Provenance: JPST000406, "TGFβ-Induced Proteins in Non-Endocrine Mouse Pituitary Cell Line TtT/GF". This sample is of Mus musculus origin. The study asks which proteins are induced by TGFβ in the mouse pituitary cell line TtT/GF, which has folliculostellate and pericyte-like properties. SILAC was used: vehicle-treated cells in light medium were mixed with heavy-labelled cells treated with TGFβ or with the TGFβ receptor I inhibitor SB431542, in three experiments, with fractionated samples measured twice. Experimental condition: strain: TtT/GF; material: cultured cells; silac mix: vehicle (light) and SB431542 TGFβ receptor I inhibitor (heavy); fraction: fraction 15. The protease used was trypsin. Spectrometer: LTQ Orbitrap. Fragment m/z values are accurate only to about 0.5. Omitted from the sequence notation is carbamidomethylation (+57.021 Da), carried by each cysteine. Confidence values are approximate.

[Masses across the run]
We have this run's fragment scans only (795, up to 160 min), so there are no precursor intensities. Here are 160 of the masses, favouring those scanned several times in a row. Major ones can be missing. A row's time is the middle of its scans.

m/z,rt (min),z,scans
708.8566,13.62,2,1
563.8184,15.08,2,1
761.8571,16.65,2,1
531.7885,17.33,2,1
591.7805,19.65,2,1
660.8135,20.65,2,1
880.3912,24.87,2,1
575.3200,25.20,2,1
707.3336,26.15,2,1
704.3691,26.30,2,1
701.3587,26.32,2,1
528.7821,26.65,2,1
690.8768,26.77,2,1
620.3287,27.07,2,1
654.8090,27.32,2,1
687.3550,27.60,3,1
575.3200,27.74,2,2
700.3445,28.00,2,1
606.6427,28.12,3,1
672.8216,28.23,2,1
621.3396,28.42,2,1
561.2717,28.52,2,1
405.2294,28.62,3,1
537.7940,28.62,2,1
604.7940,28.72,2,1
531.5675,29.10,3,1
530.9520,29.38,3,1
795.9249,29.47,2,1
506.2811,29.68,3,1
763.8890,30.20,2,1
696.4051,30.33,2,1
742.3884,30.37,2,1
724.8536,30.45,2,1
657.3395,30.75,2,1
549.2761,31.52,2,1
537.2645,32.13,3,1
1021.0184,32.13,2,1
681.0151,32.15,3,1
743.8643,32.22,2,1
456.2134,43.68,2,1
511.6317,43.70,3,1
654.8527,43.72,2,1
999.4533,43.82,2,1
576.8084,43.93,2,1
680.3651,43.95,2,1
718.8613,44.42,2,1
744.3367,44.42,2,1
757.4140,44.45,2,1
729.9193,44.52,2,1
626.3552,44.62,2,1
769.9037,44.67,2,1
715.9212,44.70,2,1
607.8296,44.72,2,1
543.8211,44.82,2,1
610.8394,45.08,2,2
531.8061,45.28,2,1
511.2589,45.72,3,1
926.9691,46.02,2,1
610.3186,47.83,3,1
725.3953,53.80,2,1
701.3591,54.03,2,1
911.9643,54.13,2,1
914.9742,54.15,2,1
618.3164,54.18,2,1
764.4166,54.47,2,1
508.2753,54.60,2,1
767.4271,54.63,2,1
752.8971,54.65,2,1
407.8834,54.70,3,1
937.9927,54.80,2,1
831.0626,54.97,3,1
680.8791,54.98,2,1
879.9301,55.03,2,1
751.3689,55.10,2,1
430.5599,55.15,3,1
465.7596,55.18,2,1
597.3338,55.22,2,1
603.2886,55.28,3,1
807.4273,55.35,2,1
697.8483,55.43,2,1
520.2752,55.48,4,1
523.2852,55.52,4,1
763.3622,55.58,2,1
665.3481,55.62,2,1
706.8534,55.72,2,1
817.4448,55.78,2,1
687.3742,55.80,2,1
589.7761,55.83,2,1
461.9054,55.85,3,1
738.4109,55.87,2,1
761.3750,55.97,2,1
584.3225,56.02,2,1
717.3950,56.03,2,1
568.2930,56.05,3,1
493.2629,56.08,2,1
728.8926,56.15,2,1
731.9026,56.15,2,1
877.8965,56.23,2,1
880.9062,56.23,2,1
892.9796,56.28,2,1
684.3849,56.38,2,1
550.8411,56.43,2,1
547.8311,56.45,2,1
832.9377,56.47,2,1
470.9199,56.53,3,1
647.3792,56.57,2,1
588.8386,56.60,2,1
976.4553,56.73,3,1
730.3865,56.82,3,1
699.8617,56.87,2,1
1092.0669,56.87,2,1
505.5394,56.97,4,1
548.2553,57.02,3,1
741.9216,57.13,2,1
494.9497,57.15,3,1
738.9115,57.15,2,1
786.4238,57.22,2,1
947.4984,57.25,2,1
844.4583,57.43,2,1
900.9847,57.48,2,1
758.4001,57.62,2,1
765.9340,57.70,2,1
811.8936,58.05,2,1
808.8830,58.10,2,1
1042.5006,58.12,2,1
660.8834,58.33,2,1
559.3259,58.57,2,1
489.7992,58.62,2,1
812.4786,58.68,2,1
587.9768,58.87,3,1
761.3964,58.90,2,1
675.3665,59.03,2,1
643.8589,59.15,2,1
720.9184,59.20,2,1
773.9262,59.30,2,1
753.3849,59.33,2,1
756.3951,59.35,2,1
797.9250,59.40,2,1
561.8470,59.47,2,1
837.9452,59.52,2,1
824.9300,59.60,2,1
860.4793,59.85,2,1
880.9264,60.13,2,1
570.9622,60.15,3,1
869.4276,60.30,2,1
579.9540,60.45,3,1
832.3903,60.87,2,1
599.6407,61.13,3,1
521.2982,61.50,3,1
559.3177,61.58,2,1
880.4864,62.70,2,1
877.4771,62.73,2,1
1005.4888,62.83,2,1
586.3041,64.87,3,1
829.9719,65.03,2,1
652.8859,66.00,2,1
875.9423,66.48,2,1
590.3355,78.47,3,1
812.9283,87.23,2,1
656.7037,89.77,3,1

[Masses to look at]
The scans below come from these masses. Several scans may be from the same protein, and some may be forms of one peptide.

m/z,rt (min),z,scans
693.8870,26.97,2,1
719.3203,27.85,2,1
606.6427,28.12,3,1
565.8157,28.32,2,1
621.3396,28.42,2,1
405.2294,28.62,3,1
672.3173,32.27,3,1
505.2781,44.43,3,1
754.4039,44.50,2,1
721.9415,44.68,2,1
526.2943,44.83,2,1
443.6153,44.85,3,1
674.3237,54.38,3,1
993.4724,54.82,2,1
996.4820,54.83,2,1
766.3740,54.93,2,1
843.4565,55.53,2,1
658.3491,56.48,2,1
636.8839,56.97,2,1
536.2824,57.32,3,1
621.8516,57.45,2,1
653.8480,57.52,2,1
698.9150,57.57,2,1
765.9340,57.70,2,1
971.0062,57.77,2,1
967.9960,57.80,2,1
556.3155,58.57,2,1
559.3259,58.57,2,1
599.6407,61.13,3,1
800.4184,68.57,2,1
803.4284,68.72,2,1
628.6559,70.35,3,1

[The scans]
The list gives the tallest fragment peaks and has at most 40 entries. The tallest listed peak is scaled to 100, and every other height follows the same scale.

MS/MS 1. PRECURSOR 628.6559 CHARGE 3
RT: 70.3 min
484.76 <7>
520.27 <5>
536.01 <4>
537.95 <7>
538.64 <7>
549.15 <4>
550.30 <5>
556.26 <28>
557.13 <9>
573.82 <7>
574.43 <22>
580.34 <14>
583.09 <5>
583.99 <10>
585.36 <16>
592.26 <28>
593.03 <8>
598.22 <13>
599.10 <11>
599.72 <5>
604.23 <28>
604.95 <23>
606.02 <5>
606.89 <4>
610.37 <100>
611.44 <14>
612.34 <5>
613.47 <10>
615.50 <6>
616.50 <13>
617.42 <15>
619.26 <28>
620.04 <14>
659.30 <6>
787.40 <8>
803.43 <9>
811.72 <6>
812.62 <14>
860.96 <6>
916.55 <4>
Ion assignments: y18^3+ (574.43), y17^2+ (812.62), b12^2+ (613.47), y9 (787.40), b9^2+ (484.76), y18^2+ (860.96), y7 (659.30), y10 (916.55)
Likeliest peptide: YPSLSLHGIEGAFSGSGAK[+6.0201]
Confidence: 60%

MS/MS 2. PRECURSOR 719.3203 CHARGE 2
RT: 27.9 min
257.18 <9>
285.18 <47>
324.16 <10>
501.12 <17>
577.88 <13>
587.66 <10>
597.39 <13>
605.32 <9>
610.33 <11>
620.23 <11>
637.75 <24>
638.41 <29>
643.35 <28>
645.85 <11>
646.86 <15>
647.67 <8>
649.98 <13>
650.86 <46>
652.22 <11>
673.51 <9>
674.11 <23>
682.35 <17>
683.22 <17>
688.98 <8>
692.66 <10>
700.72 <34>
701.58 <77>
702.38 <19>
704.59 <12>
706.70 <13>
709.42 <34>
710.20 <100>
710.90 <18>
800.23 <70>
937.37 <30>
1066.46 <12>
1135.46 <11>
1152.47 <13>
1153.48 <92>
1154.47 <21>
Ion assignments: precursor-H2O^2+ (710.20), y10 (1153.48), y7 (800.23), b2 (285.18), y11^2+ (650.86), y8 (937.37), b5 (638.41), b11^2+ (643.35), b4 (501.12), y9 (1066.46), a5 (610.33), y10-H2O (1135.46), b5-H2O (620.23), a2 (257.18)
Likeliest peptide: HFSEHPSMSNMK[+6.0201]
Confidence: 99%

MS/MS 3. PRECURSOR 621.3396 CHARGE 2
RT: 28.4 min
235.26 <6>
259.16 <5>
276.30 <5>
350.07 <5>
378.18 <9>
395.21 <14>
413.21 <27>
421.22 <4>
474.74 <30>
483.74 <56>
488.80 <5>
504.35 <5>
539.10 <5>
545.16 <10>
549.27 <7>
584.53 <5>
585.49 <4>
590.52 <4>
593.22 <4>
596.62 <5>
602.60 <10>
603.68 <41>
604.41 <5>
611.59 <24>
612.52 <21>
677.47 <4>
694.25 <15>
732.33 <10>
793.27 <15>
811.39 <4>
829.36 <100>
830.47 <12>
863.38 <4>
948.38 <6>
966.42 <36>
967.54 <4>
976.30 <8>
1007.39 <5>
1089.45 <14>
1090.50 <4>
Ion assignments: y7 (829.36), y8^2+ (483.74), y8 (966.42), y8-H2O^2+ (474.74), b3 (413.21), b3-H2O (395.21), b9 (1089.45), y7 isotope (830.47), b9^2+ (545.16), y6 (732.33), b8 (976.30), b2-NH3 (259.16), b9 isotope (1090.50), y8 isotope (967.54), y7-H2O (811.39), b7 (863.38)
Likeliest peptide: FQHPSHELLK[+6.0201]
Confidence: 99%

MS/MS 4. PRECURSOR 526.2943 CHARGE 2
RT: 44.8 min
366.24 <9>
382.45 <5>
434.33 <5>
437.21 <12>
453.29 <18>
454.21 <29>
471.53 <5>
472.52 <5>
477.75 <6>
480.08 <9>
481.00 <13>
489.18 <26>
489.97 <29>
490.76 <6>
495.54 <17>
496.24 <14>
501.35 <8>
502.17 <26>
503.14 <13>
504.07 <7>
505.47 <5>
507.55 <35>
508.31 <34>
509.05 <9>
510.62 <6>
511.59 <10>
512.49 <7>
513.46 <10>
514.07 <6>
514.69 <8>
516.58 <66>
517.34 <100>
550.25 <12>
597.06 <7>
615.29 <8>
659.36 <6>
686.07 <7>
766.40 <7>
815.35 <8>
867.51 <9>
Ion assignments: precursor-H2O^2+ (517.34), b5 (502.17), y5 (550.25), y4 (437.21), y8 (867.51), y3 (366.24), b6 (615.29), y7 (766.40), y8^2+ (434.33)
Likeliest peptide: ALTSELANAR[+6.0201]
Confidence: 99%

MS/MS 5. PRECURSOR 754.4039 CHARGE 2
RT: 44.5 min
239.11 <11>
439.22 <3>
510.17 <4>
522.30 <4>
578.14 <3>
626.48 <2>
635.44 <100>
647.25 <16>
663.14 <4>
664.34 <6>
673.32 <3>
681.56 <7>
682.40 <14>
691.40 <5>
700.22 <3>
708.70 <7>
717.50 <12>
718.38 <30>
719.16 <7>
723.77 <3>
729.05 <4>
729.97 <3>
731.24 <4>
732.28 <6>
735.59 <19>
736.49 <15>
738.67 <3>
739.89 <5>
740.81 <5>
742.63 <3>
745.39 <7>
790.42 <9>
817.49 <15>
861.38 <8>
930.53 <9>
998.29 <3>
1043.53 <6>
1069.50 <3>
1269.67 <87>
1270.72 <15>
Ion assignments: y11^2+ (635.44), y11 (1269.67), y6 (718.38), y5 (647.25), y7 (817.49), y11 isotope (1270.72), b2 (239.11), y8 (930.53), b7 (790.42), b8 (861.38), precursor-H2O^2+ (745.39), y9 (1043.53), b6 (691.40), y9^2+ (522.30), y4 (510.17), b6-H2O (673.32), b10 (1069.50), y3 (439.22), y11-H2O^2+ (626.48)
Likeliest peptide: THPELLVAHAYTR
Confidence: 99%

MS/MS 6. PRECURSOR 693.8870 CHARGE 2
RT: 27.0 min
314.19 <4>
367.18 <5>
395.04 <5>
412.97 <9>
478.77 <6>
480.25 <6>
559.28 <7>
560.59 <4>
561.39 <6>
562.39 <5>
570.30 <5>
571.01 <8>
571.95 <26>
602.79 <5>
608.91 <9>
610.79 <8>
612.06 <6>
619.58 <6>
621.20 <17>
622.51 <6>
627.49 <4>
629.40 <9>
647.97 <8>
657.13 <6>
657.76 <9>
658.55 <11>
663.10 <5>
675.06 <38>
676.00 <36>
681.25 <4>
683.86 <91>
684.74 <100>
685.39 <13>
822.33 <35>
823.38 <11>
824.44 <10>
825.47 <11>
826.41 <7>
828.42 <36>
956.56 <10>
Ion assignments: none
Likeliest peptide: no confident match

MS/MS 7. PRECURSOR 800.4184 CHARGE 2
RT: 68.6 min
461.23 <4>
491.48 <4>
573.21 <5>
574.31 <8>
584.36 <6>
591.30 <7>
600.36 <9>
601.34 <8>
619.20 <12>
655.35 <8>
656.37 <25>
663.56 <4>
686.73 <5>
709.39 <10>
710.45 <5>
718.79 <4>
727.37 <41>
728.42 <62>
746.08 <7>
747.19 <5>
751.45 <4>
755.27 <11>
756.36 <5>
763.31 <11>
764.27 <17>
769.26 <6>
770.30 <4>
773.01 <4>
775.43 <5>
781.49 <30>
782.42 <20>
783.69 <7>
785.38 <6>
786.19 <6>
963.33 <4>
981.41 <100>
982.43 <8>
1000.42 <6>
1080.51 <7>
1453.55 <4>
Ion assignments: y8 (981.41), b13^2+ (727.37), b6 (619.20), y5 (600.36), y9 (1080.51), a6 (591.30), b9 (1000.42), b13 (1453.55), y13^2+ (718.79)
Likeliest peptide: YGGELVPHFPAWVK
Confidence: 99%

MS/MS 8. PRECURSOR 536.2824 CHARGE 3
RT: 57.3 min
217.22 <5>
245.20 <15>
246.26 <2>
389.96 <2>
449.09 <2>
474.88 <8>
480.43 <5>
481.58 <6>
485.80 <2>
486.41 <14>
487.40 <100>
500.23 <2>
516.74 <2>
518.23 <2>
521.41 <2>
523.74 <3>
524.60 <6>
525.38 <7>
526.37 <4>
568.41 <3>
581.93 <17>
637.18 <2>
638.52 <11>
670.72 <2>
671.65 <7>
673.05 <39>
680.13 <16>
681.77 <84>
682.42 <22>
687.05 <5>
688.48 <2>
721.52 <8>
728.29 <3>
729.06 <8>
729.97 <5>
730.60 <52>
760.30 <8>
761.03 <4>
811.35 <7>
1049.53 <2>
Ion assignments: y13^3+ (487.40), y12^2+ (681.77), y13^2+ (730.60), y12-H2O^2+ (673.05), y10^2+ (581.93), b2 (245.20), y11^2+ (638.52), y13-H2O^2+ (721.52), y8^2+ (474.88), y9^2+ (525.38), y7 (811.35), a2 (217.22), y9 (1049.53)
Likeliest peptide: FPSLLTHNENMVAK[+6.0201]
Confidence: 99%

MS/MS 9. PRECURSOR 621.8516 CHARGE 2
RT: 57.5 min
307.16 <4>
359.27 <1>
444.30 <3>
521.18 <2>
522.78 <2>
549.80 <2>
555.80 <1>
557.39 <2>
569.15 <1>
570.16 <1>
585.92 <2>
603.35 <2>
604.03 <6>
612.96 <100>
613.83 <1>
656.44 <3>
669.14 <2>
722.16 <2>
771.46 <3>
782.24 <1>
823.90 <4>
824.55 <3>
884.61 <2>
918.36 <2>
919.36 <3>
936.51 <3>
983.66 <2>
Ion assignments: precursor-H2O^2+ (612.96), y3 (307.16), b8-NH3 (919.36), b8 (936.51), y6 (656.44), y5 (557.39), y8 (884.61), y9 (983.66)
Likeliest peptide: QMVIDVLHPGK[+6.0201]
Confidence: 99%

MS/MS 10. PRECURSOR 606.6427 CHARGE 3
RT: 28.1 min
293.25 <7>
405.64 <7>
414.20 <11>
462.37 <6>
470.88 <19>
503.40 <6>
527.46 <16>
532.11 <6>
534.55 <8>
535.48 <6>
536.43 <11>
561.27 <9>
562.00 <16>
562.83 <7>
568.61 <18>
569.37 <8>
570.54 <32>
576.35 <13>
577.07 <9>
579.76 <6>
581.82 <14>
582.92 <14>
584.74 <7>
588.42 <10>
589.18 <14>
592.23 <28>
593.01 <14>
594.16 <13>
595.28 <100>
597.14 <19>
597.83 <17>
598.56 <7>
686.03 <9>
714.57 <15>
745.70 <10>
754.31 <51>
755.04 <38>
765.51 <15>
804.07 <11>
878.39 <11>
Ion assignments: y13^2+ (754.31), b9^2+ (470.88), b10^2+ (527.46), b13^2+ (714.57), y14^3+ (536.43), b8^2+ (414.20), y14^2+ (804.07), y7 (878.39), y12^2+ (686.03), b3-H2O (293.25), y9^2+ (532.11), y13^3+ (503.40)
Likeliest peptide: NPVHNGHALLMQDTHK[+6.0201]
Confidence: 99%

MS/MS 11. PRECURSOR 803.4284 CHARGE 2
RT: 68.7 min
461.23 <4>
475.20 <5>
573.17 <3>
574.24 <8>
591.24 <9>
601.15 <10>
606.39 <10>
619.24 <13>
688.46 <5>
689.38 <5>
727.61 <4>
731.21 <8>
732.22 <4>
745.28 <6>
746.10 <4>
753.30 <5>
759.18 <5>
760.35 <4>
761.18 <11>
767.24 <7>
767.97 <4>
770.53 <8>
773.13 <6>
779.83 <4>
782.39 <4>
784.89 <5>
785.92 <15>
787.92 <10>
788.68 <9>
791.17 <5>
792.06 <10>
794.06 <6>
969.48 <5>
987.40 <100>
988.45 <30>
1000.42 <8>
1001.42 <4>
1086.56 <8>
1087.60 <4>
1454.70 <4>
Compared with scan 7, this peptide measures about 6.02 Da heavier. The peaks in common include that scan's b6 and b9. Moved by the same mass: that scan's y5 to 606.39, y8 to 987.40, y9 to 1086.56.
Ion assignments: y8 (987.40), y8 isotope (988.45), b6 (619.24), y5 (606.39), b6-H2O (601.15), a6 (591.24), y9 (1086.56), b9 (1000.42), y6 (753.30), y8-H2O (969.48), b9 isotope (1001.42), y9 isotope (1087.60)
Likeliest peptide: YGGELVPHFPAWVK[+6.0201]
Confidence: 85%

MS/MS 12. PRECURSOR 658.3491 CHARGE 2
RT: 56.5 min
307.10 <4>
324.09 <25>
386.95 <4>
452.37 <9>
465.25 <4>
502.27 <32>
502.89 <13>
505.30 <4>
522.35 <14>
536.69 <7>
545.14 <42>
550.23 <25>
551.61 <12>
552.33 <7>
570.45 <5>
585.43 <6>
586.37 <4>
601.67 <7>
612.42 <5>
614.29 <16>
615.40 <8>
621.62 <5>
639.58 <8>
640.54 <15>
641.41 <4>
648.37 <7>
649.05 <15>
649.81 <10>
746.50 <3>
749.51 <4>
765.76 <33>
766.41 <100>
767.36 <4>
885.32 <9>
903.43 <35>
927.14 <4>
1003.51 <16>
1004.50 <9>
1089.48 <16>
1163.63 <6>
Ion assignments: y7 (766.41), y9^2+ (545.14), y8 (903.43), b4 (550.23), b5^2+ (324.09), y9 (1089.48), a4 (522.35), y8-H2O (885.32), y8^2+ (452.37), y5-H2O (552.33), b10 (1163.63), y7 isotope (767.36), y3-H2O (307.10), b6 (746.50)
Likeliest peptide: LLWHPVMNGDK[+6.0201]
Confidence: 99%

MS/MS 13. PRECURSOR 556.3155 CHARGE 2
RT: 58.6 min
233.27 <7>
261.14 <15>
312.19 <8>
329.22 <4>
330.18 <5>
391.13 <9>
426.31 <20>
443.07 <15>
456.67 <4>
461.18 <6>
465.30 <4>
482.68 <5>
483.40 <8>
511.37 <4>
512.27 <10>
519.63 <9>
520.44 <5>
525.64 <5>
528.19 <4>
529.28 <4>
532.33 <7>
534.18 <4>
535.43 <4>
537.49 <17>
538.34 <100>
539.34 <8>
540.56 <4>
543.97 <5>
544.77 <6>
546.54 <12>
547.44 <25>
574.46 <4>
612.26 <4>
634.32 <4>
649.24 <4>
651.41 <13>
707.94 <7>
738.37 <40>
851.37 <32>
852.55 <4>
Ion assignments: y4 (538.34), y6 (738.37), y7 (851.37), precursor-H2O^2+ (547.44), y7^2+ (426.31), b4-H2O (443.07), b2 (261.14), y5 (651.41), y2 (312.19), y4 isotope (539.34), a2 (233.27), b4 (461.18), y5-NH3 (634.32), b5 (574.46), y7 isotope (852.55)
Likeliest peptide: FLLSLPEHR
Confidence: 99%

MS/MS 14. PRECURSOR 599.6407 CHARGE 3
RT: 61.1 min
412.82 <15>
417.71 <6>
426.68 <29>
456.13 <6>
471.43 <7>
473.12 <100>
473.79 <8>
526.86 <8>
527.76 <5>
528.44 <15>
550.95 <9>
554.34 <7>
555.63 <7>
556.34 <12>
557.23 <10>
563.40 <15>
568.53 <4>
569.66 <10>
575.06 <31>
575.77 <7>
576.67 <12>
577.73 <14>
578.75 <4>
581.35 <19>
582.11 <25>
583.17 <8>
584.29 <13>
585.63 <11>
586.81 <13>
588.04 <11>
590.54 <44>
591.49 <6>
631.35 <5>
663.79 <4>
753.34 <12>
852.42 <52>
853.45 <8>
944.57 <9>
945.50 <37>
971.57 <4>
Ion assignments: y8^2+ (473.12), b9 (852.42), y8 (945.50), b9^2+ (426.68), b8 (753.34), b9 isotope (853.45), y4 (471.43), b9-H2O^2+ (417.71), b13^2+ (663.79)
Likeliest peptide: GFGHIGIAVPDVYSACK[+6.0201]
Confidence: 75%

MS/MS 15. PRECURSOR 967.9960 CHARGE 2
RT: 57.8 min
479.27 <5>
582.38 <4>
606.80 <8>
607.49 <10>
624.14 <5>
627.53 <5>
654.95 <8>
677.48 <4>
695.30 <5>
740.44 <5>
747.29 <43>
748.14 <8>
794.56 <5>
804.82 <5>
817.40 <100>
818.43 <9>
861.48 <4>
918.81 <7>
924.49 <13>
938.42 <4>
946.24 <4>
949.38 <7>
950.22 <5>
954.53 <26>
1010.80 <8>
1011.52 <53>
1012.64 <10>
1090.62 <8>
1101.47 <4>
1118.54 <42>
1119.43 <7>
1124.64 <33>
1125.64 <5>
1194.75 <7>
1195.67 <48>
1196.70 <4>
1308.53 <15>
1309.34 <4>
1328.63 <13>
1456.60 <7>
Ion assignments: y8 (817.40), y10 (1011.52), y12 (1195.67), y16^2+ (747.29), b12 (1118.54), y11 (1124.64), y9 (954.53), y13 (1308.53), b14 (1328.63), b10 (924.49), y10 isotope (1012.64), y6 (607.49), y8 isotope (818.43), y13^2+ (654.95), a12 (1090.62), b12 isotope (1119.43), b16 (1456.60), b9-NH3 (794.56), y17^2+ (804.82), y4 (479.27), b8 (740.44), y11 isotope (1125.64), b7 (627.53), y18^2+ (861.48), y13 isotope (1309.34), b12-NH3 (1101.47), y12 isotope (1196.70)
Likeliest peptide: VNIDGGAIALGHPLGASGCR
Confidence: 99%

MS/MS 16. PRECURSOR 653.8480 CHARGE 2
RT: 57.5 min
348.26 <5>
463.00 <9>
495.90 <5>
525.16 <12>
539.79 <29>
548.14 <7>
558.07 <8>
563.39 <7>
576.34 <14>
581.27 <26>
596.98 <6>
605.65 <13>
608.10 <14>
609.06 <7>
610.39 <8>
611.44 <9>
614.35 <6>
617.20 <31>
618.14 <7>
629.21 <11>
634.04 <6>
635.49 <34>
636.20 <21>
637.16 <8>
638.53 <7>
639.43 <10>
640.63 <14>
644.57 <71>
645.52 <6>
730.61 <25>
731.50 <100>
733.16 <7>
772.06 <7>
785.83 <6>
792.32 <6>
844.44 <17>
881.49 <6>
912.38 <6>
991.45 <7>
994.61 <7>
Ion assignments: y6 (731.50), precursor-H2O^2+ (644.57), y9^2+ (539.79), y7 (844.44), b5 (576.34), b9 (994.61), y8 (991.45), y4 (563.39), b8 (881.49)
Likeliest peptide: LDSFLPAHLCK[+6.0201]
Confidence: 99%

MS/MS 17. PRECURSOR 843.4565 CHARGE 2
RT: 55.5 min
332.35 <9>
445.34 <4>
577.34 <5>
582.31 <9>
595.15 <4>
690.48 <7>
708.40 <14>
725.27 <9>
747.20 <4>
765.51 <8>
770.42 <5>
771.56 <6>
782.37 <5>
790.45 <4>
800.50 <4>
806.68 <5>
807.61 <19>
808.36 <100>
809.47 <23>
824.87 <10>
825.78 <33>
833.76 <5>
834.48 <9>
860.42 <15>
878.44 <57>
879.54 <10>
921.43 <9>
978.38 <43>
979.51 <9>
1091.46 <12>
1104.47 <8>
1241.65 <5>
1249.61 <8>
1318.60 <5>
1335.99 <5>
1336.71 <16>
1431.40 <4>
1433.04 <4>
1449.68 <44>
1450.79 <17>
Ion assignments: y6 (808.36), b9 (878.44), y13 (1449.68), y8 (978.38), y6 isotope (809.47), y13 isotope (1450.79), y12 (1336.71), b9-H2O (860.42), b7 (708.40), y9 (1091.46), b9 isotope (879.54), y4 (582.31), precursor-H2O^2+ (834.48), b3-H2O (332.35), y13^2+ (725.27), y8 isotope (979.51), y7 (921.43), b8 (765.51), y11 (1249.61), b11 (1104.47), b7-H2O (690.48), b12 (1241.65), b6-H2O (577.34), y12-H2O (1318.60), b6 (595.15), b8-H2O (747.20), y6-H2O (790.45), y3 (445.34)
Likeliest peptide: HVLSGTLGIPEHTYR[+6.0201]
Confidence: 99%

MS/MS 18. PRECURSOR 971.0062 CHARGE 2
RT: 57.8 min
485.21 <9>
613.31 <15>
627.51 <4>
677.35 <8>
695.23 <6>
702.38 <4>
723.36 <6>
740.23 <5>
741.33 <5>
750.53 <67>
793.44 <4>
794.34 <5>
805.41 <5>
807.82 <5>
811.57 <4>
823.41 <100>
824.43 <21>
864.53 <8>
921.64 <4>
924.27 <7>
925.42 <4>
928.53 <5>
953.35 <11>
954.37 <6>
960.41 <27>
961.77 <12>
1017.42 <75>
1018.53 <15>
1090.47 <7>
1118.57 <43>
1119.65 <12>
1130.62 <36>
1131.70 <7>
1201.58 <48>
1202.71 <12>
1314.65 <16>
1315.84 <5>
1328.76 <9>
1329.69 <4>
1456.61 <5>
Relative to scan 15, this peptide measures about 6.02 Da heavier. The peaks in common include scan 15's b8, b12 and b14. Moved by the same mass: scan 15's y4 to 485.21, y6 to 613.31, y8 to 823.41, y9 to 960.41, y10 to 1017.42.
Ion assignments: y8 (823.41), y10 (1017.42), y16^2+ (750.53), y12 (1201.58), b12 (1118.57), y11 (1130.62), y9 (960.41), y8 isotope (824.43), y13 (1314.65), y10 isotope (1018.53), y6 (613.31), precursor-H2O^2+ (961.77), y12 isotope (1202.71), b12 isotope (1119.65), b14 (1328.76), y4 (485.21), y18^2+ (864.53), y11 isotope (1131.70), b8-NH3 (723.36), b9-NH3 (794.34), y17^2+ (807.82), b8 (740.23), y8-H2O (805.41), y13 isotope (1315.84), b14 isotope (1329.69), y19^2+ (921.64), b9 (811.57), b9-H2O (793.44)
Likeliest peptide: VNIDGGAIALGHPLGASGCR[+6.0201]
Confidence: 99%

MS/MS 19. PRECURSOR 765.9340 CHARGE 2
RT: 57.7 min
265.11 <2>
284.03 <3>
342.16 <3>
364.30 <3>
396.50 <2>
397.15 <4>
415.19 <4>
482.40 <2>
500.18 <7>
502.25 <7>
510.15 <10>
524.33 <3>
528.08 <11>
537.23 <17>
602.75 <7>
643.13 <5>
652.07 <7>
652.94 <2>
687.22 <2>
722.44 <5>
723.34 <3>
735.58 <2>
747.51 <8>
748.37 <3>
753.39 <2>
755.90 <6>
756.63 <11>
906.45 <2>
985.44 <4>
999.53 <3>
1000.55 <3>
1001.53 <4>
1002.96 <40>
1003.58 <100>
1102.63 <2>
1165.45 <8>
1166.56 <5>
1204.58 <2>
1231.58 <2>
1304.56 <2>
Ion assignments: y9 (1003.58), b5 (528.08), precursor-H2O^2+ (756.63), b5-H2O (510.15), y9^2+ (502.25), a5 (500.18), b7 (722.44), y9-H2O (985.44), b3 (342.16), y4 (524.33), y8 (906.45), b12 (1231.58)
Likeliest peptide: LLDSVPPTAISHFK[+6.0201]
Confidence: 99%

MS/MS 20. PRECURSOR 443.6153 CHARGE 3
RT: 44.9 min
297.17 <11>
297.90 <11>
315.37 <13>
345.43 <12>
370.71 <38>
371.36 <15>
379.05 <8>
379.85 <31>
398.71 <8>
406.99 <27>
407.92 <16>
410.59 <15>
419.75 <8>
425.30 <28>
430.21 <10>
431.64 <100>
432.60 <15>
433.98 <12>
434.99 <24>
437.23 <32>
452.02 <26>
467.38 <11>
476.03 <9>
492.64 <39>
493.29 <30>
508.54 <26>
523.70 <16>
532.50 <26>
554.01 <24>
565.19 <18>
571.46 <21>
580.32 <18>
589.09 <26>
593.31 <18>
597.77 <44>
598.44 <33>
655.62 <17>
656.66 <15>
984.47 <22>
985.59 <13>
Ion assignments: y10^2+ (597.77), y4 (492.64), y6^2+ (379.85), y8^2+ (493.29), b4-NH3 (425.30), b9^2+ (532.50), b10^2+ or y10-H2O^2+ (589.09), y8 (984.47), b5 (571.46), y5^2+ (315.37), y8 isotope (985.59), b3 (345.43), b8^2+ (476.03)
Likeliest peptide: K[+6.0201]PIPEEHLILK[+6.0201]
Confidence: 99%

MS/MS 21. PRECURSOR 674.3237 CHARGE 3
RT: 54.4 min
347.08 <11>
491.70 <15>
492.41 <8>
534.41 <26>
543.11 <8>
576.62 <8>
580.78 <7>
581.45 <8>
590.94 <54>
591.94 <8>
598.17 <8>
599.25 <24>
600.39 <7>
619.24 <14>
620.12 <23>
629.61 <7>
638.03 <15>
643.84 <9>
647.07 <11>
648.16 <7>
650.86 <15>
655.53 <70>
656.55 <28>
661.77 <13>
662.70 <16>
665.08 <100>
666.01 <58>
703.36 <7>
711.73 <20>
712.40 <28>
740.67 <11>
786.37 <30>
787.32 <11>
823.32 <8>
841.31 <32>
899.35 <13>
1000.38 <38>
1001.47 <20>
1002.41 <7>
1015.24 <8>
Ion assignments: b12^2+ (655.53), b11^2+ (590.94), y8 (841.31), y7 (712.40), b10^2+ (534.41), y6 (599.25), y12^2+ (620.12), b13^2+ (711.73), b14^2+ (740.67), y8-H2O (823.32), y15^3+ (543.11), y6 isotope (600.39)
Likeliest peptide: TGVHHYSGNNIELGTACGK[+6.0201]
Confidence: 90%

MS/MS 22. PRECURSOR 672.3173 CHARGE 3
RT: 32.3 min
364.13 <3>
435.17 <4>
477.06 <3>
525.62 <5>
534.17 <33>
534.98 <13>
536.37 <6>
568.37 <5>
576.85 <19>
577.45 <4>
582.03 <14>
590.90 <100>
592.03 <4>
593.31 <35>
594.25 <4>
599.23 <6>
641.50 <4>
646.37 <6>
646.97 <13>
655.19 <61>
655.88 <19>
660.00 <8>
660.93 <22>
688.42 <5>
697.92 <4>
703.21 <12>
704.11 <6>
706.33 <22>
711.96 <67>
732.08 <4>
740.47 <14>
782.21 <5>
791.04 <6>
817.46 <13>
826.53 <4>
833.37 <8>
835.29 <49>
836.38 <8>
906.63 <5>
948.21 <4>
Compared with scan 21, the neutral mass is about 6.02 Da lighter. The peaks in common include scan 21's b10^2+, b11^2+, b12^2+, b13^2+ and b14^2+. Moved by the same mass: scan 21's y6 to 593.31, y7 to 706.33, y8 to 835.29.
Ion assignments: b11^2+ (590.90), b13^2+ (711.96), b12^2+ (655.19), y8 (835.29), y6 (593.31), b10^2+ (534.17), y13^2+ (660.93), y7 (706.33), b11-H2O^2+ (582.03), b14^2+ (740.47), y8-H2O or b16-H2O^2+ (817.46), b13-H2O^2+ or b13-NH3^2+ (703.21), y8 isotope (836.38), b15^2+ (791.04), y5 (536.37), b17^2+ (906.63), y7-H2O (688.42), y4 (435.17), y6 isotope (594.25), b16^2+ (826.53), y3 (364.13)
Likeliest peptide: TGVHHYSGNNIELGTACGK
Confidence: 99%

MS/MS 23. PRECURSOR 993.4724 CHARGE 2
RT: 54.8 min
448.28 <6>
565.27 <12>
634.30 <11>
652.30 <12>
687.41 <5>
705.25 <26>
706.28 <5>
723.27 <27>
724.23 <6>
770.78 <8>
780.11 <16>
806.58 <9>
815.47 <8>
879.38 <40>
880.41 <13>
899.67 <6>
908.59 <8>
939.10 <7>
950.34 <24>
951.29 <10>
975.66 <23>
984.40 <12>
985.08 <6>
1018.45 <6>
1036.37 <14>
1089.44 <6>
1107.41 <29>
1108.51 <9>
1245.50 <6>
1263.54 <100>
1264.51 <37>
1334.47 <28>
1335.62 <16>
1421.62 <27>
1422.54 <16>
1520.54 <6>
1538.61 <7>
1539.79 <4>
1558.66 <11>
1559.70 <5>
Ion assignments: y12 (1263.54), y8 (879.38), y12 isotope (1264.51), b12 (1107.41), y13 (1334.47), y14 (1421.62), b8 (723.27), b8-H2O (705.25), y9 (950.34), y13 isotope (1335.62), y15^2+ (780.11), y14 isotope (1422.54), b11 (1036.37), y8 isotope (880.41), precursor-H2O^2+ (984.40), b7 (652.30), b6 (565.27), y15 (1558.66), b7-H2O (634.30), y9 isotope (951.29), b12 isotope (1108.51), y16^2+ (815.47), y18^2+ (908.59), y15-H2O^2+ (770.78), b16 (1538.61), b11-H2O (1018.45), b12-H2O (1089.44), b8 isotope (724.23), b16-H2O (1520.54), y12-H2O (1245.50), y4 (448.28), y15 isotope (1559.70), b16 isotope (1539.79)
Likeliest peptide: VASVAHSAPSEAPSCSPFGK
Confidence: 90%

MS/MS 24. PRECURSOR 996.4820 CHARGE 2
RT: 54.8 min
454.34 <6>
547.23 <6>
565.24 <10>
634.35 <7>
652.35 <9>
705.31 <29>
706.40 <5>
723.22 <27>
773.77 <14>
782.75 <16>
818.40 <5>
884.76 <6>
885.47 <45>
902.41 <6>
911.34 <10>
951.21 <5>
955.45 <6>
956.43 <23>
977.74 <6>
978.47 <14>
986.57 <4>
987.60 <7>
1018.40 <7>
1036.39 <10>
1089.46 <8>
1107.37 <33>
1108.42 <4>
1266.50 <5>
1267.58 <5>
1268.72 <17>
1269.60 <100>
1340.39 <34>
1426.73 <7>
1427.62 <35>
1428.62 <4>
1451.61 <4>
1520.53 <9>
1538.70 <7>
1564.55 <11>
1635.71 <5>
Against scan 23, this peptide measures about 6.02 Da heavier. Recurring here: that scan's b6, b7, b8, b11, b12 and b16. Shifted by that mass: that scan's y4 to 454.34, y8 to 885.47, y9 to 956.43, y12 to 1269.60, y13 to 1340.39.
Ion assignments: y12 (1269.60), y8 (885.47), y14 (1427.62), y13 (1340.39), b12 (1107.37), b8-H2O (705.31), b8 (723.22), y9 (956.43), y15^2+ (782.75), y15-H2O^2+ (773.77), y15 (1564.55), b11 (1036.39), b6 (565.24), y18^2+ (911.34), b16-H2O (1520.53), b7 (652.35), b12-H2O (1089.46), precursor-H2O^2+ (987.60), b7-H2O (634.35), b16 (1538.70), b11-H2O (1018.40), b6-H2O (547.23), y18-H2O^2+ (902.41), y4 (454.34), b8-H2O isotope (706.40), b15 (1451.61), b12 isotope (1108.42), y14 isotope (1428.62)
Likeliest peptide: VASVAHSAPSEAPSCSPFGK[+6.0201]
Confidence: 99%

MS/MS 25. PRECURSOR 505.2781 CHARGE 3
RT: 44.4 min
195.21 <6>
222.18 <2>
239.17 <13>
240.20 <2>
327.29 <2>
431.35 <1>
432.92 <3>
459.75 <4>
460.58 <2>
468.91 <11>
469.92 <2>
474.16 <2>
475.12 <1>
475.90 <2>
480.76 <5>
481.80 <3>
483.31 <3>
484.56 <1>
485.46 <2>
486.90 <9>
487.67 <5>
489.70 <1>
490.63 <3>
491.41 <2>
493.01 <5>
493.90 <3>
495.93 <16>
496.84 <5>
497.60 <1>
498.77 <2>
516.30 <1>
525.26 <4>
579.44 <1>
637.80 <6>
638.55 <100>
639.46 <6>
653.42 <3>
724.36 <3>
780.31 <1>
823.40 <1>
Relative to scan 5, the neutral mass is about 6.02 Da heavier. Recurring here: scan 5's b2. Moved by the same mass, divided by the ion's charge: that scan's y5 to 653.42, y6 to 724.36, y9^2+ to 525.26, y11^2+ to 638.55.
Ion assignments: y11^2+ (638.55), b2 (239.17), y8^2+ (468.91), y9^2+ (525.26), y6 (724.36), y5 (653.42)
Likeliest peptide: THPELLVAHAYTR[+6.0201]
Confidence: 99%

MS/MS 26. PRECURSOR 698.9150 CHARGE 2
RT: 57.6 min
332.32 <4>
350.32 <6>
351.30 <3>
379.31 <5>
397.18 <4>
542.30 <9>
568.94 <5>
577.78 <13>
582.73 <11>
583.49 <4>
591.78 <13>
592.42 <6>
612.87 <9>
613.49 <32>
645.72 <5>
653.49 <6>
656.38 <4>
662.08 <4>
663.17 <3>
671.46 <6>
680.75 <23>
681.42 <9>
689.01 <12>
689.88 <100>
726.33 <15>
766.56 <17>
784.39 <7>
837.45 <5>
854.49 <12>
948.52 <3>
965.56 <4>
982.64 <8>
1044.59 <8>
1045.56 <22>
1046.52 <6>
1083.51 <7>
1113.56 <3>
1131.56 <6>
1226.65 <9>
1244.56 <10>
Ion assignments: precursor-H2O^2+ (689.88), y5 (613.49), y6 (726.33), y10^2+ (577.78), y7 (854.49), b11 (1244.56), y9^2+ (542.30), b11-H2O (1226.65), y8 (982.64), b7 (784.39), y9 (1083.51), b10 (1131.56), b6 (671.46), y3 (379.31), y7-NH3 (837.45), y8-NH3 (965.56), b4-H2O (397.18), b10-H2O (1113.56)
Likeliest peptide: ELATQQLPHLLK[+6.0201]
Confidence: 99%

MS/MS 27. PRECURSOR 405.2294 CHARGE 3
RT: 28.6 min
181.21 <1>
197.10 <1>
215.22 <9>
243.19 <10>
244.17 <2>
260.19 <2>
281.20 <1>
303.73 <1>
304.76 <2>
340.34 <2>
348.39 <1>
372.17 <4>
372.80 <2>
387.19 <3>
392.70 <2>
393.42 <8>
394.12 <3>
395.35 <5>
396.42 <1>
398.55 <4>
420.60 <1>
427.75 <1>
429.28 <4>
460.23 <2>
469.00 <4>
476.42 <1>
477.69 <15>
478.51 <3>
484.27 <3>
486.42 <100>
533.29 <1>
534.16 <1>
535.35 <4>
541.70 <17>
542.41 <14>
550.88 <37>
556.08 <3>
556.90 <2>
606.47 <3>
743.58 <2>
Ion assignments: y8^2+ (486.42), y9^2+ (550.88), y9-H2O^2+ (541.70), y8-NH3^2+ or y8-H2O^2+ (477.69), b2 (243.19), a2 (215.22), b7-H2O^2+ (395.35), y7^2+ (429.28), y6^2+ (372.17), y4 (535.35), y5 (606.47), b5^2+ (304.76)
Likeliest peptide: LENNHAQLLR[+6.0201]
Confidence: 99%

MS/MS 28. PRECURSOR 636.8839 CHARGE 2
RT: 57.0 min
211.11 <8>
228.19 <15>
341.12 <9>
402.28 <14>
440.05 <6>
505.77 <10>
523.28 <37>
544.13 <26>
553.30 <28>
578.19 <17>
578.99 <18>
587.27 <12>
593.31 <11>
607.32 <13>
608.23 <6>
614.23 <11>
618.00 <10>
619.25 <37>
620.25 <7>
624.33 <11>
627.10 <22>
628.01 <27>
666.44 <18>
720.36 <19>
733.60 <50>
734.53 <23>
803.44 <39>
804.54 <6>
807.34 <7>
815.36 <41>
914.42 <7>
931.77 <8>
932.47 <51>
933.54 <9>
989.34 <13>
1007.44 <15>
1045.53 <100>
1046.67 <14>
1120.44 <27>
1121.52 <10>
Ion assignments: y9 (1045.53), y8 (932.47), y7 (803.44), y9^2+ (523.28), y5 (553.30), b10 (1120.44), precursor-H2O^2+ (628.01), b6 (720.36), y6 (666.44), b9 (1007.44), b2 (228.19), y9 isotope (1046.67), y7^2+ (402.28), b5 (607.32), y10^2+ (587.27), b10 isotope (1121.52), y8 isotope (933.54), b3 (341.12), b2-NH3 (211.11), b7 (807.34), y8-H2O (914.42), b5 isotope (608.23), y7 isotope (804.54)
Likeliest peptide: VQIEHISSLIK[+6.0201]
Confidence: 99%

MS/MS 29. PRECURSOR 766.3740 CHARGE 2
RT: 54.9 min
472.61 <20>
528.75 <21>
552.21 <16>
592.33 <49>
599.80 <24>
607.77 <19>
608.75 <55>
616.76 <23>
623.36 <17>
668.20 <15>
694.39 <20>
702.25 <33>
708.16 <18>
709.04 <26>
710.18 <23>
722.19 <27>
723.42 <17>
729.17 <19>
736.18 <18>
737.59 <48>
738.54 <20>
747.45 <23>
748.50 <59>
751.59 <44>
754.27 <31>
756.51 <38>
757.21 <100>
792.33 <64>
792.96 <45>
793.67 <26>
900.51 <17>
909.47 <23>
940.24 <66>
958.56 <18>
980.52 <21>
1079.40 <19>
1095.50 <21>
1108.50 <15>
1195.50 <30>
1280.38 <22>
Ion assignments: precursor-H2O^2+ (757.21), b10 (940.24), y6 (592.33), y14^2+ (702.25), b9 (754.27), y12 (1195.50), y8 (909.47), b14 (1280.38), y9 (980.52), b9-H2O (736.18), b8 (623.36), b7 (552.21), y11 (1108.50)
Likeliest peptide: AGHASGAAMWPGADVK[+6.0201]
Confidence: 99%

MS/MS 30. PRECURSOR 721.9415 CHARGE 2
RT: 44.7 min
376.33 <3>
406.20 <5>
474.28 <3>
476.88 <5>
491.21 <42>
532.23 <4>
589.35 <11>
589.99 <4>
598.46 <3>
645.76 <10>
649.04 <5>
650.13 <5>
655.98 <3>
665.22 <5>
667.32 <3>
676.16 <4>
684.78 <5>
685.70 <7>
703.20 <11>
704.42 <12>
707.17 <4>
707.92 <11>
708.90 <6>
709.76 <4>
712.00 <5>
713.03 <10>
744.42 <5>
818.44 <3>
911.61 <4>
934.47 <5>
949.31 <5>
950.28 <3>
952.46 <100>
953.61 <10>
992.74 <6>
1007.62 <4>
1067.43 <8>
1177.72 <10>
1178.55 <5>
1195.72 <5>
Ion assignments: y8 (952.46), b4 (491.21), b10^2+ or y10-H2O^2+ (589.35), y5 or b11^2+ (645.76), y8 isotope (953.61), b10 (1177.72), precursor-H2O^2+ (713.03), y10 (1195.72), b10 isotope (1178.55), y8^2+ (476.88), b8 (911.61), y4 (532.23), b3 (376.33), b4-NH3 (474.28), y10^2+ (598.46), b6-H2O (667.32)
Likeliest peptide: LK[+6.0201]QDPPIIHELK[+6.0201]
Confidence: 99%

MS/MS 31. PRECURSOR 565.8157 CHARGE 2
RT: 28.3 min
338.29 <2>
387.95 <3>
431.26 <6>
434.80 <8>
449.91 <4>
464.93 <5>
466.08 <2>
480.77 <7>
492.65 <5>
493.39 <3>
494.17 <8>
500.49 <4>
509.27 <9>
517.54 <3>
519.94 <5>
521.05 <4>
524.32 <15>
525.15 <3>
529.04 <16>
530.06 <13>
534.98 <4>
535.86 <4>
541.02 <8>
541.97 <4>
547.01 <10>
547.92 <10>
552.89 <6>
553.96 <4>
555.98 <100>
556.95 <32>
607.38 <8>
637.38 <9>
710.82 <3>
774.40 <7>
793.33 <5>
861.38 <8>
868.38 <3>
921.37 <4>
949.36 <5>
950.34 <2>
Ion assignments: y5 (524.32), y10^2+ (509.27), y6 (637.38), y8 (861.38), b6 (607.38), b5 (494.17), y7 (774.40), y8^2+ (431.26), b8 (793.33), b9 (921.37), y5 isotope (525.15), y3 (338.29)
Likeliest peptide: LGVSHLGEQGK[+6.0201]
Confidence: 99%

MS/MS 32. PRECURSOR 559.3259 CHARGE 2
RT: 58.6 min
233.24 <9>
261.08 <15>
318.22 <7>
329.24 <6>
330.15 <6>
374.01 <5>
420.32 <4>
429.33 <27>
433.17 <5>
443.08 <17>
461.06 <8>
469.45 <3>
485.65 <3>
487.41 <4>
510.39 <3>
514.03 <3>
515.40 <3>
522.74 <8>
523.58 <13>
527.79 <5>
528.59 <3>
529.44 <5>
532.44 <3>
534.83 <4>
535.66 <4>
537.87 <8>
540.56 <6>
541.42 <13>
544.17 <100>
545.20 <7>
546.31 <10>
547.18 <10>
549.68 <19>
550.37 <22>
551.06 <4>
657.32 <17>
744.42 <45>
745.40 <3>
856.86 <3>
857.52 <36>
Relative to scan 13, the neutral mass is about 6.02 Da heavier. The peaks in common include scan 13's b2 and b4. Moved by the same mass: scan 13's y2 to 318.22, y4 to 544.17, y5 to 657.32, y6 to 744.42, y7 to 857.52.
Ion assignments: y4 (544.17), y6 (744.42), y7 (857.52), y7^2+ (429.33), precursor-H2O^2+ (550.37), y5 (657.32), b4-H2O (443.08), b2 (261.08), a5 (546.31), a2 (233.24), b4 (461.06), y2 (318.22), y4 isotope (545.20), y5^2+ (329.24), b3 (374.01), y6 isotope (745.40)
Likeliest peptide: FLLSLPEHR[+6.0201]
Confidence: 99%

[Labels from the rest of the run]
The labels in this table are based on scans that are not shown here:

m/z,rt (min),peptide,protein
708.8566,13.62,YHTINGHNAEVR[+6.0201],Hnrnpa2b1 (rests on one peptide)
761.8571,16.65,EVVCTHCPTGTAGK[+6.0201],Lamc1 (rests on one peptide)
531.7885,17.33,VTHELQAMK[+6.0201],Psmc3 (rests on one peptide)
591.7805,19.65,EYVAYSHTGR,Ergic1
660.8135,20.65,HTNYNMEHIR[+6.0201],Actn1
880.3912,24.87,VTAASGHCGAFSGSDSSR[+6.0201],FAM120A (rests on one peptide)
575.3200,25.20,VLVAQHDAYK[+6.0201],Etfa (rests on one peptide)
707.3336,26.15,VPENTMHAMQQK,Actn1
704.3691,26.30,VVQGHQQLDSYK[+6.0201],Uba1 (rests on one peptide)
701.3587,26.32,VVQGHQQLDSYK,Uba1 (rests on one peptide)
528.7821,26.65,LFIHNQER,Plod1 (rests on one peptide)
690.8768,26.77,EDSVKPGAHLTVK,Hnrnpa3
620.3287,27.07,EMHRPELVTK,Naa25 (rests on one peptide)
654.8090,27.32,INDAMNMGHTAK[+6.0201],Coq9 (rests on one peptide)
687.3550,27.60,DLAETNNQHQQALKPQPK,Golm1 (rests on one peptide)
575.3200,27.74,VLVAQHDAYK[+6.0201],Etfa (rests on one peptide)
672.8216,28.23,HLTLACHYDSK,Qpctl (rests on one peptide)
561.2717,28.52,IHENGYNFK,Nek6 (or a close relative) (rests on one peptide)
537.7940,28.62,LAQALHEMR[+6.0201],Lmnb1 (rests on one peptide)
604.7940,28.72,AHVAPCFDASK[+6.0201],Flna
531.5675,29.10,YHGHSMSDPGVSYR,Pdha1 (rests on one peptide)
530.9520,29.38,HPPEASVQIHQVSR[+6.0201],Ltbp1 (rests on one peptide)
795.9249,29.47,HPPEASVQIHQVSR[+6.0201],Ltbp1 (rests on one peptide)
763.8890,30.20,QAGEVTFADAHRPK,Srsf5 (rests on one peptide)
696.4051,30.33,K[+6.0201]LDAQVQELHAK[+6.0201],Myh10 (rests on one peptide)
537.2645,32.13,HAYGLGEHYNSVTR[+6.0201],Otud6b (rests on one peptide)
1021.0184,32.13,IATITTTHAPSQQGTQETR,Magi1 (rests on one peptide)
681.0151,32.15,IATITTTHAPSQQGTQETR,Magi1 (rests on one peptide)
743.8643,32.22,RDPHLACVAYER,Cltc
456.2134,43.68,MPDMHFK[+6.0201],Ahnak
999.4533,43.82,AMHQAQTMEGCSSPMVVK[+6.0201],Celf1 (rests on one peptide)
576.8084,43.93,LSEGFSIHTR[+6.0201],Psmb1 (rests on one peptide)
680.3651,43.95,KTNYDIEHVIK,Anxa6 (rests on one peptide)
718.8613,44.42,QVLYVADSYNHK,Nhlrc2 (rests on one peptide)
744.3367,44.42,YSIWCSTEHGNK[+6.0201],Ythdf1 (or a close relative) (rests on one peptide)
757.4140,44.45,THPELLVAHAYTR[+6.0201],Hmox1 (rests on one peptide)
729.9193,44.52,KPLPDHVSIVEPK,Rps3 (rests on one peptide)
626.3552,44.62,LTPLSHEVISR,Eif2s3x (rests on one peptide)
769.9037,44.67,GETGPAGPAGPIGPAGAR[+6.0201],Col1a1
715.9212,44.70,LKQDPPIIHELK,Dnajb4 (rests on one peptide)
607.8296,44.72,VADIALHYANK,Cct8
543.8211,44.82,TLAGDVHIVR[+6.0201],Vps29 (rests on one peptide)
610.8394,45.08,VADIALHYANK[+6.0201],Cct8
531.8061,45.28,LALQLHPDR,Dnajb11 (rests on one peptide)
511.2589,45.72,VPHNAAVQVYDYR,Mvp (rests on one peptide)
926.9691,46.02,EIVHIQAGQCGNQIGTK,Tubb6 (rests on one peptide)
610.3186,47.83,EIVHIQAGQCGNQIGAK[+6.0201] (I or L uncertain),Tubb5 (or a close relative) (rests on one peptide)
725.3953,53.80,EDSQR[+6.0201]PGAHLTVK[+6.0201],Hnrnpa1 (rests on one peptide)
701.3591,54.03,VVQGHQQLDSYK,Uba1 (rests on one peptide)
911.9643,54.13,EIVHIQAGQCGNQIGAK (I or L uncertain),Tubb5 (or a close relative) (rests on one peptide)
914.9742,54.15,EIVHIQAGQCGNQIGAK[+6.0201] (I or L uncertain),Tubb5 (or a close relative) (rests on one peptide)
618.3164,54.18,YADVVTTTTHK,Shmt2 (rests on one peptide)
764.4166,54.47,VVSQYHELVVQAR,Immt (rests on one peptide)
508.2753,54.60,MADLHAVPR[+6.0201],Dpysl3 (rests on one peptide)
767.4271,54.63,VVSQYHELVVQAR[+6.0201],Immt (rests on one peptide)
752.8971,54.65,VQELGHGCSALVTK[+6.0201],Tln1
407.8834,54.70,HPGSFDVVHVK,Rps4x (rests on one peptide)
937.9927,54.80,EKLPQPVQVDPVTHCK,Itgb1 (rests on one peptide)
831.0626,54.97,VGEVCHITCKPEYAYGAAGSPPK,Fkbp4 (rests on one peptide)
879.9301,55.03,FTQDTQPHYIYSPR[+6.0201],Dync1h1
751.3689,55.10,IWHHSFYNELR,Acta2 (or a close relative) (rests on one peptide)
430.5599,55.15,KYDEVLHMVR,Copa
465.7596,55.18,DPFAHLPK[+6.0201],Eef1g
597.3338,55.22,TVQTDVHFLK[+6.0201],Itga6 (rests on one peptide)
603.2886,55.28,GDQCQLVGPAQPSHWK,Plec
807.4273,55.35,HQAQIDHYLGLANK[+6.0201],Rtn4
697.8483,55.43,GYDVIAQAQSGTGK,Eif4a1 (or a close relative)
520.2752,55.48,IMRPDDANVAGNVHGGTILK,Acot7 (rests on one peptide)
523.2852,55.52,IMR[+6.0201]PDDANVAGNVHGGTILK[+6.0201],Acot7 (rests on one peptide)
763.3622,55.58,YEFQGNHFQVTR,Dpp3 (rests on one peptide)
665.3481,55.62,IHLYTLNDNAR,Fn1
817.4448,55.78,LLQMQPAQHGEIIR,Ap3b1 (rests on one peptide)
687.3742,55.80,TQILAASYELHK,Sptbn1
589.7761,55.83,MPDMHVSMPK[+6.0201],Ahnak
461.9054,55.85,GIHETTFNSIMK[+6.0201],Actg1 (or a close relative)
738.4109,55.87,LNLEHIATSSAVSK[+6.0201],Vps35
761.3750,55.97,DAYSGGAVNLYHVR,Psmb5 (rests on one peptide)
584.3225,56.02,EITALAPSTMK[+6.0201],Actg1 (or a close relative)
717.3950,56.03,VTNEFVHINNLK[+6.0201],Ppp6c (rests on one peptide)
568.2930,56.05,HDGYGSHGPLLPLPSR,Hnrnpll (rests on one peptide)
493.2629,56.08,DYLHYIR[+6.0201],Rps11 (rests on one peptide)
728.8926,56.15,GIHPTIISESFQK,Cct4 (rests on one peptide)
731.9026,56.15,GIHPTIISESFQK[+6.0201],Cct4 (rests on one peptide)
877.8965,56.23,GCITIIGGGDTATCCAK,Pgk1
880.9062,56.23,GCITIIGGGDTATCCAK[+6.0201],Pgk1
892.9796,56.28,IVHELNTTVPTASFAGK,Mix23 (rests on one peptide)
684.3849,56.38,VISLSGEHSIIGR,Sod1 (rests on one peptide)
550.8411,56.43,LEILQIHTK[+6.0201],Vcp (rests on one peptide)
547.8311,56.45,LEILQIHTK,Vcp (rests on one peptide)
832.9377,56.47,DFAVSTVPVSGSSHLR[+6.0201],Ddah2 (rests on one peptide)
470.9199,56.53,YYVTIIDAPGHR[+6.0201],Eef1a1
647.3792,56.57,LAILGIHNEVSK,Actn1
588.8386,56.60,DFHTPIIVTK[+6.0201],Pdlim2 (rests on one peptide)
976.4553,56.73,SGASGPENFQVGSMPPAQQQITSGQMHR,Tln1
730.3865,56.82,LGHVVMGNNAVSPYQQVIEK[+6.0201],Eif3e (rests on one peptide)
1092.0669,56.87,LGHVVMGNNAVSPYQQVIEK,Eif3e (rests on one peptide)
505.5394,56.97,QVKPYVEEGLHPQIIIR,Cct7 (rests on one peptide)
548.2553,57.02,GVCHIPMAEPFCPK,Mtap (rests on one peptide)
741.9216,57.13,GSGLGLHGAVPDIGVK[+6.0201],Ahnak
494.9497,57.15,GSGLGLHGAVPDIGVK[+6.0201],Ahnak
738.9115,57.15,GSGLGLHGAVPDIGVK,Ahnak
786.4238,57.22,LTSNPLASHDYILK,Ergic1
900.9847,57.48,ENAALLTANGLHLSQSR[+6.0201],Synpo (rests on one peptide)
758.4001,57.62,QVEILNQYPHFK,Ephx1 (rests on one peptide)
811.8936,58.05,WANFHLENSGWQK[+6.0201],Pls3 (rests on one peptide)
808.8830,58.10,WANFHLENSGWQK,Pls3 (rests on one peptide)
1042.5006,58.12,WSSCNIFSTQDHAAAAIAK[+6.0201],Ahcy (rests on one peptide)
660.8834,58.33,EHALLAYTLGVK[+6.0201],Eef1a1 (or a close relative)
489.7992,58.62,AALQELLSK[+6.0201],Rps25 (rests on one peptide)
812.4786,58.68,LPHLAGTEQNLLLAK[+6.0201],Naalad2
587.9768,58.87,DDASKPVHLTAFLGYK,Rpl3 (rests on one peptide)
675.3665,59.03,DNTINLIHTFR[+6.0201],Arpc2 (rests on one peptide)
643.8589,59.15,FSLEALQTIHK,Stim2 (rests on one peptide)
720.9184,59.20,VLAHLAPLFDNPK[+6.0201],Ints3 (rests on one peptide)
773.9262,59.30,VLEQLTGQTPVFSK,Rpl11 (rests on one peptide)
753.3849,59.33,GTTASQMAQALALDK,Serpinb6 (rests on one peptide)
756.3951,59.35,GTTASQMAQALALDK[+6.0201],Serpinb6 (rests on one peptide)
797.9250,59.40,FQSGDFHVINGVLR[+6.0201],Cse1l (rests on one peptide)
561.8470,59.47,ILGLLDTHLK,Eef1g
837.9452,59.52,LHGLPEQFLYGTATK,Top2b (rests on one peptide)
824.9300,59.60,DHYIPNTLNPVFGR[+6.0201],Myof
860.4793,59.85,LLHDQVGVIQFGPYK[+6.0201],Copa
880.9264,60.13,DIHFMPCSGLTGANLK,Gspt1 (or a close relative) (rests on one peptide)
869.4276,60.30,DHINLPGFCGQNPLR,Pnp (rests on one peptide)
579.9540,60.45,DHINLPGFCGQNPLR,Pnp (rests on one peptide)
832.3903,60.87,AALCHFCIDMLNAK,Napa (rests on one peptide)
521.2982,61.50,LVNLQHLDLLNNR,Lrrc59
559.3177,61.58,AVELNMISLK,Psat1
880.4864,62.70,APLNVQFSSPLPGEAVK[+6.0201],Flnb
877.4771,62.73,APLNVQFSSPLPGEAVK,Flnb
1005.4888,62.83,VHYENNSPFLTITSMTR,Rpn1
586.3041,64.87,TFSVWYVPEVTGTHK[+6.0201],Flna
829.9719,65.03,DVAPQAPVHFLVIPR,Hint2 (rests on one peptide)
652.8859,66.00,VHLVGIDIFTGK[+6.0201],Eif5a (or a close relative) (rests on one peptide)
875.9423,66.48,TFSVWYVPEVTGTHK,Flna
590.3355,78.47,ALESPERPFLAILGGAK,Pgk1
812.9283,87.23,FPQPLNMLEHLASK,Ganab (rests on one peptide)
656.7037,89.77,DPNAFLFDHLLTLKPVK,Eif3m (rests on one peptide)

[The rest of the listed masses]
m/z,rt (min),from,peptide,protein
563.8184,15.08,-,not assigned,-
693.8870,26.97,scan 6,not assigned,-
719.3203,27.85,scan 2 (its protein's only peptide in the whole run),HFSEHPSMSNMK[+6.0201],Htatsf1 (rests on one peptide)
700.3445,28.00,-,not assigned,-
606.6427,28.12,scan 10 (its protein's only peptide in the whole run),NPVHNGHALLMQDTHK[+6.0201],Papss1 (rests on one peptide)
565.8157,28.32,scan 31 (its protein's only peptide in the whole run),LGVSHLGEQGK[+6.0201],Eloa (rests on one peptide)
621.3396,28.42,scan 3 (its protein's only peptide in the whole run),FQHPSHELLK[+6.0201],Larp1 (rests on one peptide)
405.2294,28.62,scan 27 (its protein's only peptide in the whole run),LENNHAQLLR[+6.0201],Cavin2 (rests on one peptide)
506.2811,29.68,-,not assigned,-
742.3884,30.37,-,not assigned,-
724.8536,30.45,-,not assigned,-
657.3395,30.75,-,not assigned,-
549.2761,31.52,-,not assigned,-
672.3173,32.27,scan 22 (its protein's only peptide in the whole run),TGVHHYSGNNIELGTACGK,Rpl30 (rests on one peptide)
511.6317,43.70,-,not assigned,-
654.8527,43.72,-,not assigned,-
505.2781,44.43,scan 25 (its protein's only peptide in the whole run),THPELLVAHAYTR[+6.0201],Hmox1 (rests on one peptide)
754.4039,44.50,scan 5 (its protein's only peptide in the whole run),THPELLVAHAYTR,Hmox1 (rests on one peptide)
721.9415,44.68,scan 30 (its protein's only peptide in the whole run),LK[+6.0201]QDPPIIHELK[+6.0201],Dnajb4 (rests on one peptide)
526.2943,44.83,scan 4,ALTSELANAR[+6.0201],Msn
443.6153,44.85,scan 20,K[+6.0201]PIPEEHLILK[+6.0201],Sec31a
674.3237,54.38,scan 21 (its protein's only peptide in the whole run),TGVHHYSGNNIELGTACGK[+6.0201],Rpl30 (rests on one peptide)
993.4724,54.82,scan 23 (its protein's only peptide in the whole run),VASVAHSAPSEAPSCSPFGK,Mpp1 (rests on one peptide)
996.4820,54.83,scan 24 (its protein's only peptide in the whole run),VASVAHSAPSEAPSCSPFGK[+6.0201],Mpp1 (rests on one peptide)
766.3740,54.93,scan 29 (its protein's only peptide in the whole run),AGHASGAAMWPGADVK[+6.0201],Enpp5 (rests on one peptide)
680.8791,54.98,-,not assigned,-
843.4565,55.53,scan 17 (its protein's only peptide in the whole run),HVLSGTLGIPEHTYR[+6.0201],Thy1 (rests on one peptide)
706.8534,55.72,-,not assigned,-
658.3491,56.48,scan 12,LLWHPVMNGDK[+6.0201],Myof
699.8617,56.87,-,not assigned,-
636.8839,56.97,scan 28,VQIEHISSLIK[+6.0201],Psmd11
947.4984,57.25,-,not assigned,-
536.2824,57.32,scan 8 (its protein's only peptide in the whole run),FPSLLTHNENMVAK[+6.0201],Rpl10a (rests on one peptide)
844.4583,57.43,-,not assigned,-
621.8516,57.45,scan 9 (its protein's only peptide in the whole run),QMVIDVLHPGK[+6.0201],Rps24 (rests on one peptide)
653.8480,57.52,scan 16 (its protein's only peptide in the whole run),LDSFLPAHLCK[+6.0201],Frmd8 (rests on one peptide)
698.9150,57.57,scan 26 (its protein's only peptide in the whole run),ELATQQLPHLLK[+6.0201],S100a13 (rests on one peptide)
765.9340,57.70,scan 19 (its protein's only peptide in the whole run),LLDSVPPTAISHFK[+6.0201],Ddx21 (rests on one peptide)
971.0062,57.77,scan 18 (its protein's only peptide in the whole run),VNIDGGAIALGHPLGASGCR[+6.0201],Acat2 (rests on one peptide)
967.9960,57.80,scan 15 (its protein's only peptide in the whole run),VNIDGGAIALGHPLGASGCR,Acat2 (rests on one peptide)
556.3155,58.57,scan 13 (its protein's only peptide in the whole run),FLLSLPEHR,Psmd6 (rests on one peptide)
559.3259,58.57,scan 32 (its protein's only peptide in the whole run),FLLSLPEHR[+6.0201],Psmd6 (rests on one peptide)
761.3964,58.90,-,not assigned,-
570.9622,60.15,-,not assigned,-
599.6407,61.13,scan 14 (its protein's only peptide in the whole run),GFGHIGIAVPDVYSACK[+6.0201] (uncertain),"Glo1, if the peptide is right (rests on one peptide)"
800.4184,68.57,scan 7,YGGELVPHFPAWVK,Flnb
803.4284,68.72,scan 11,YGGELVPHFPAWVK[+6.0201],Flnb
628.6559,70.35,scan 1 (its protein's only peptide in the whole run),YPSLSLHGIEGAFSGSGAK[+6.0201] (uncertain),"Cndp2, if the peptide is right (rests on one peptide)"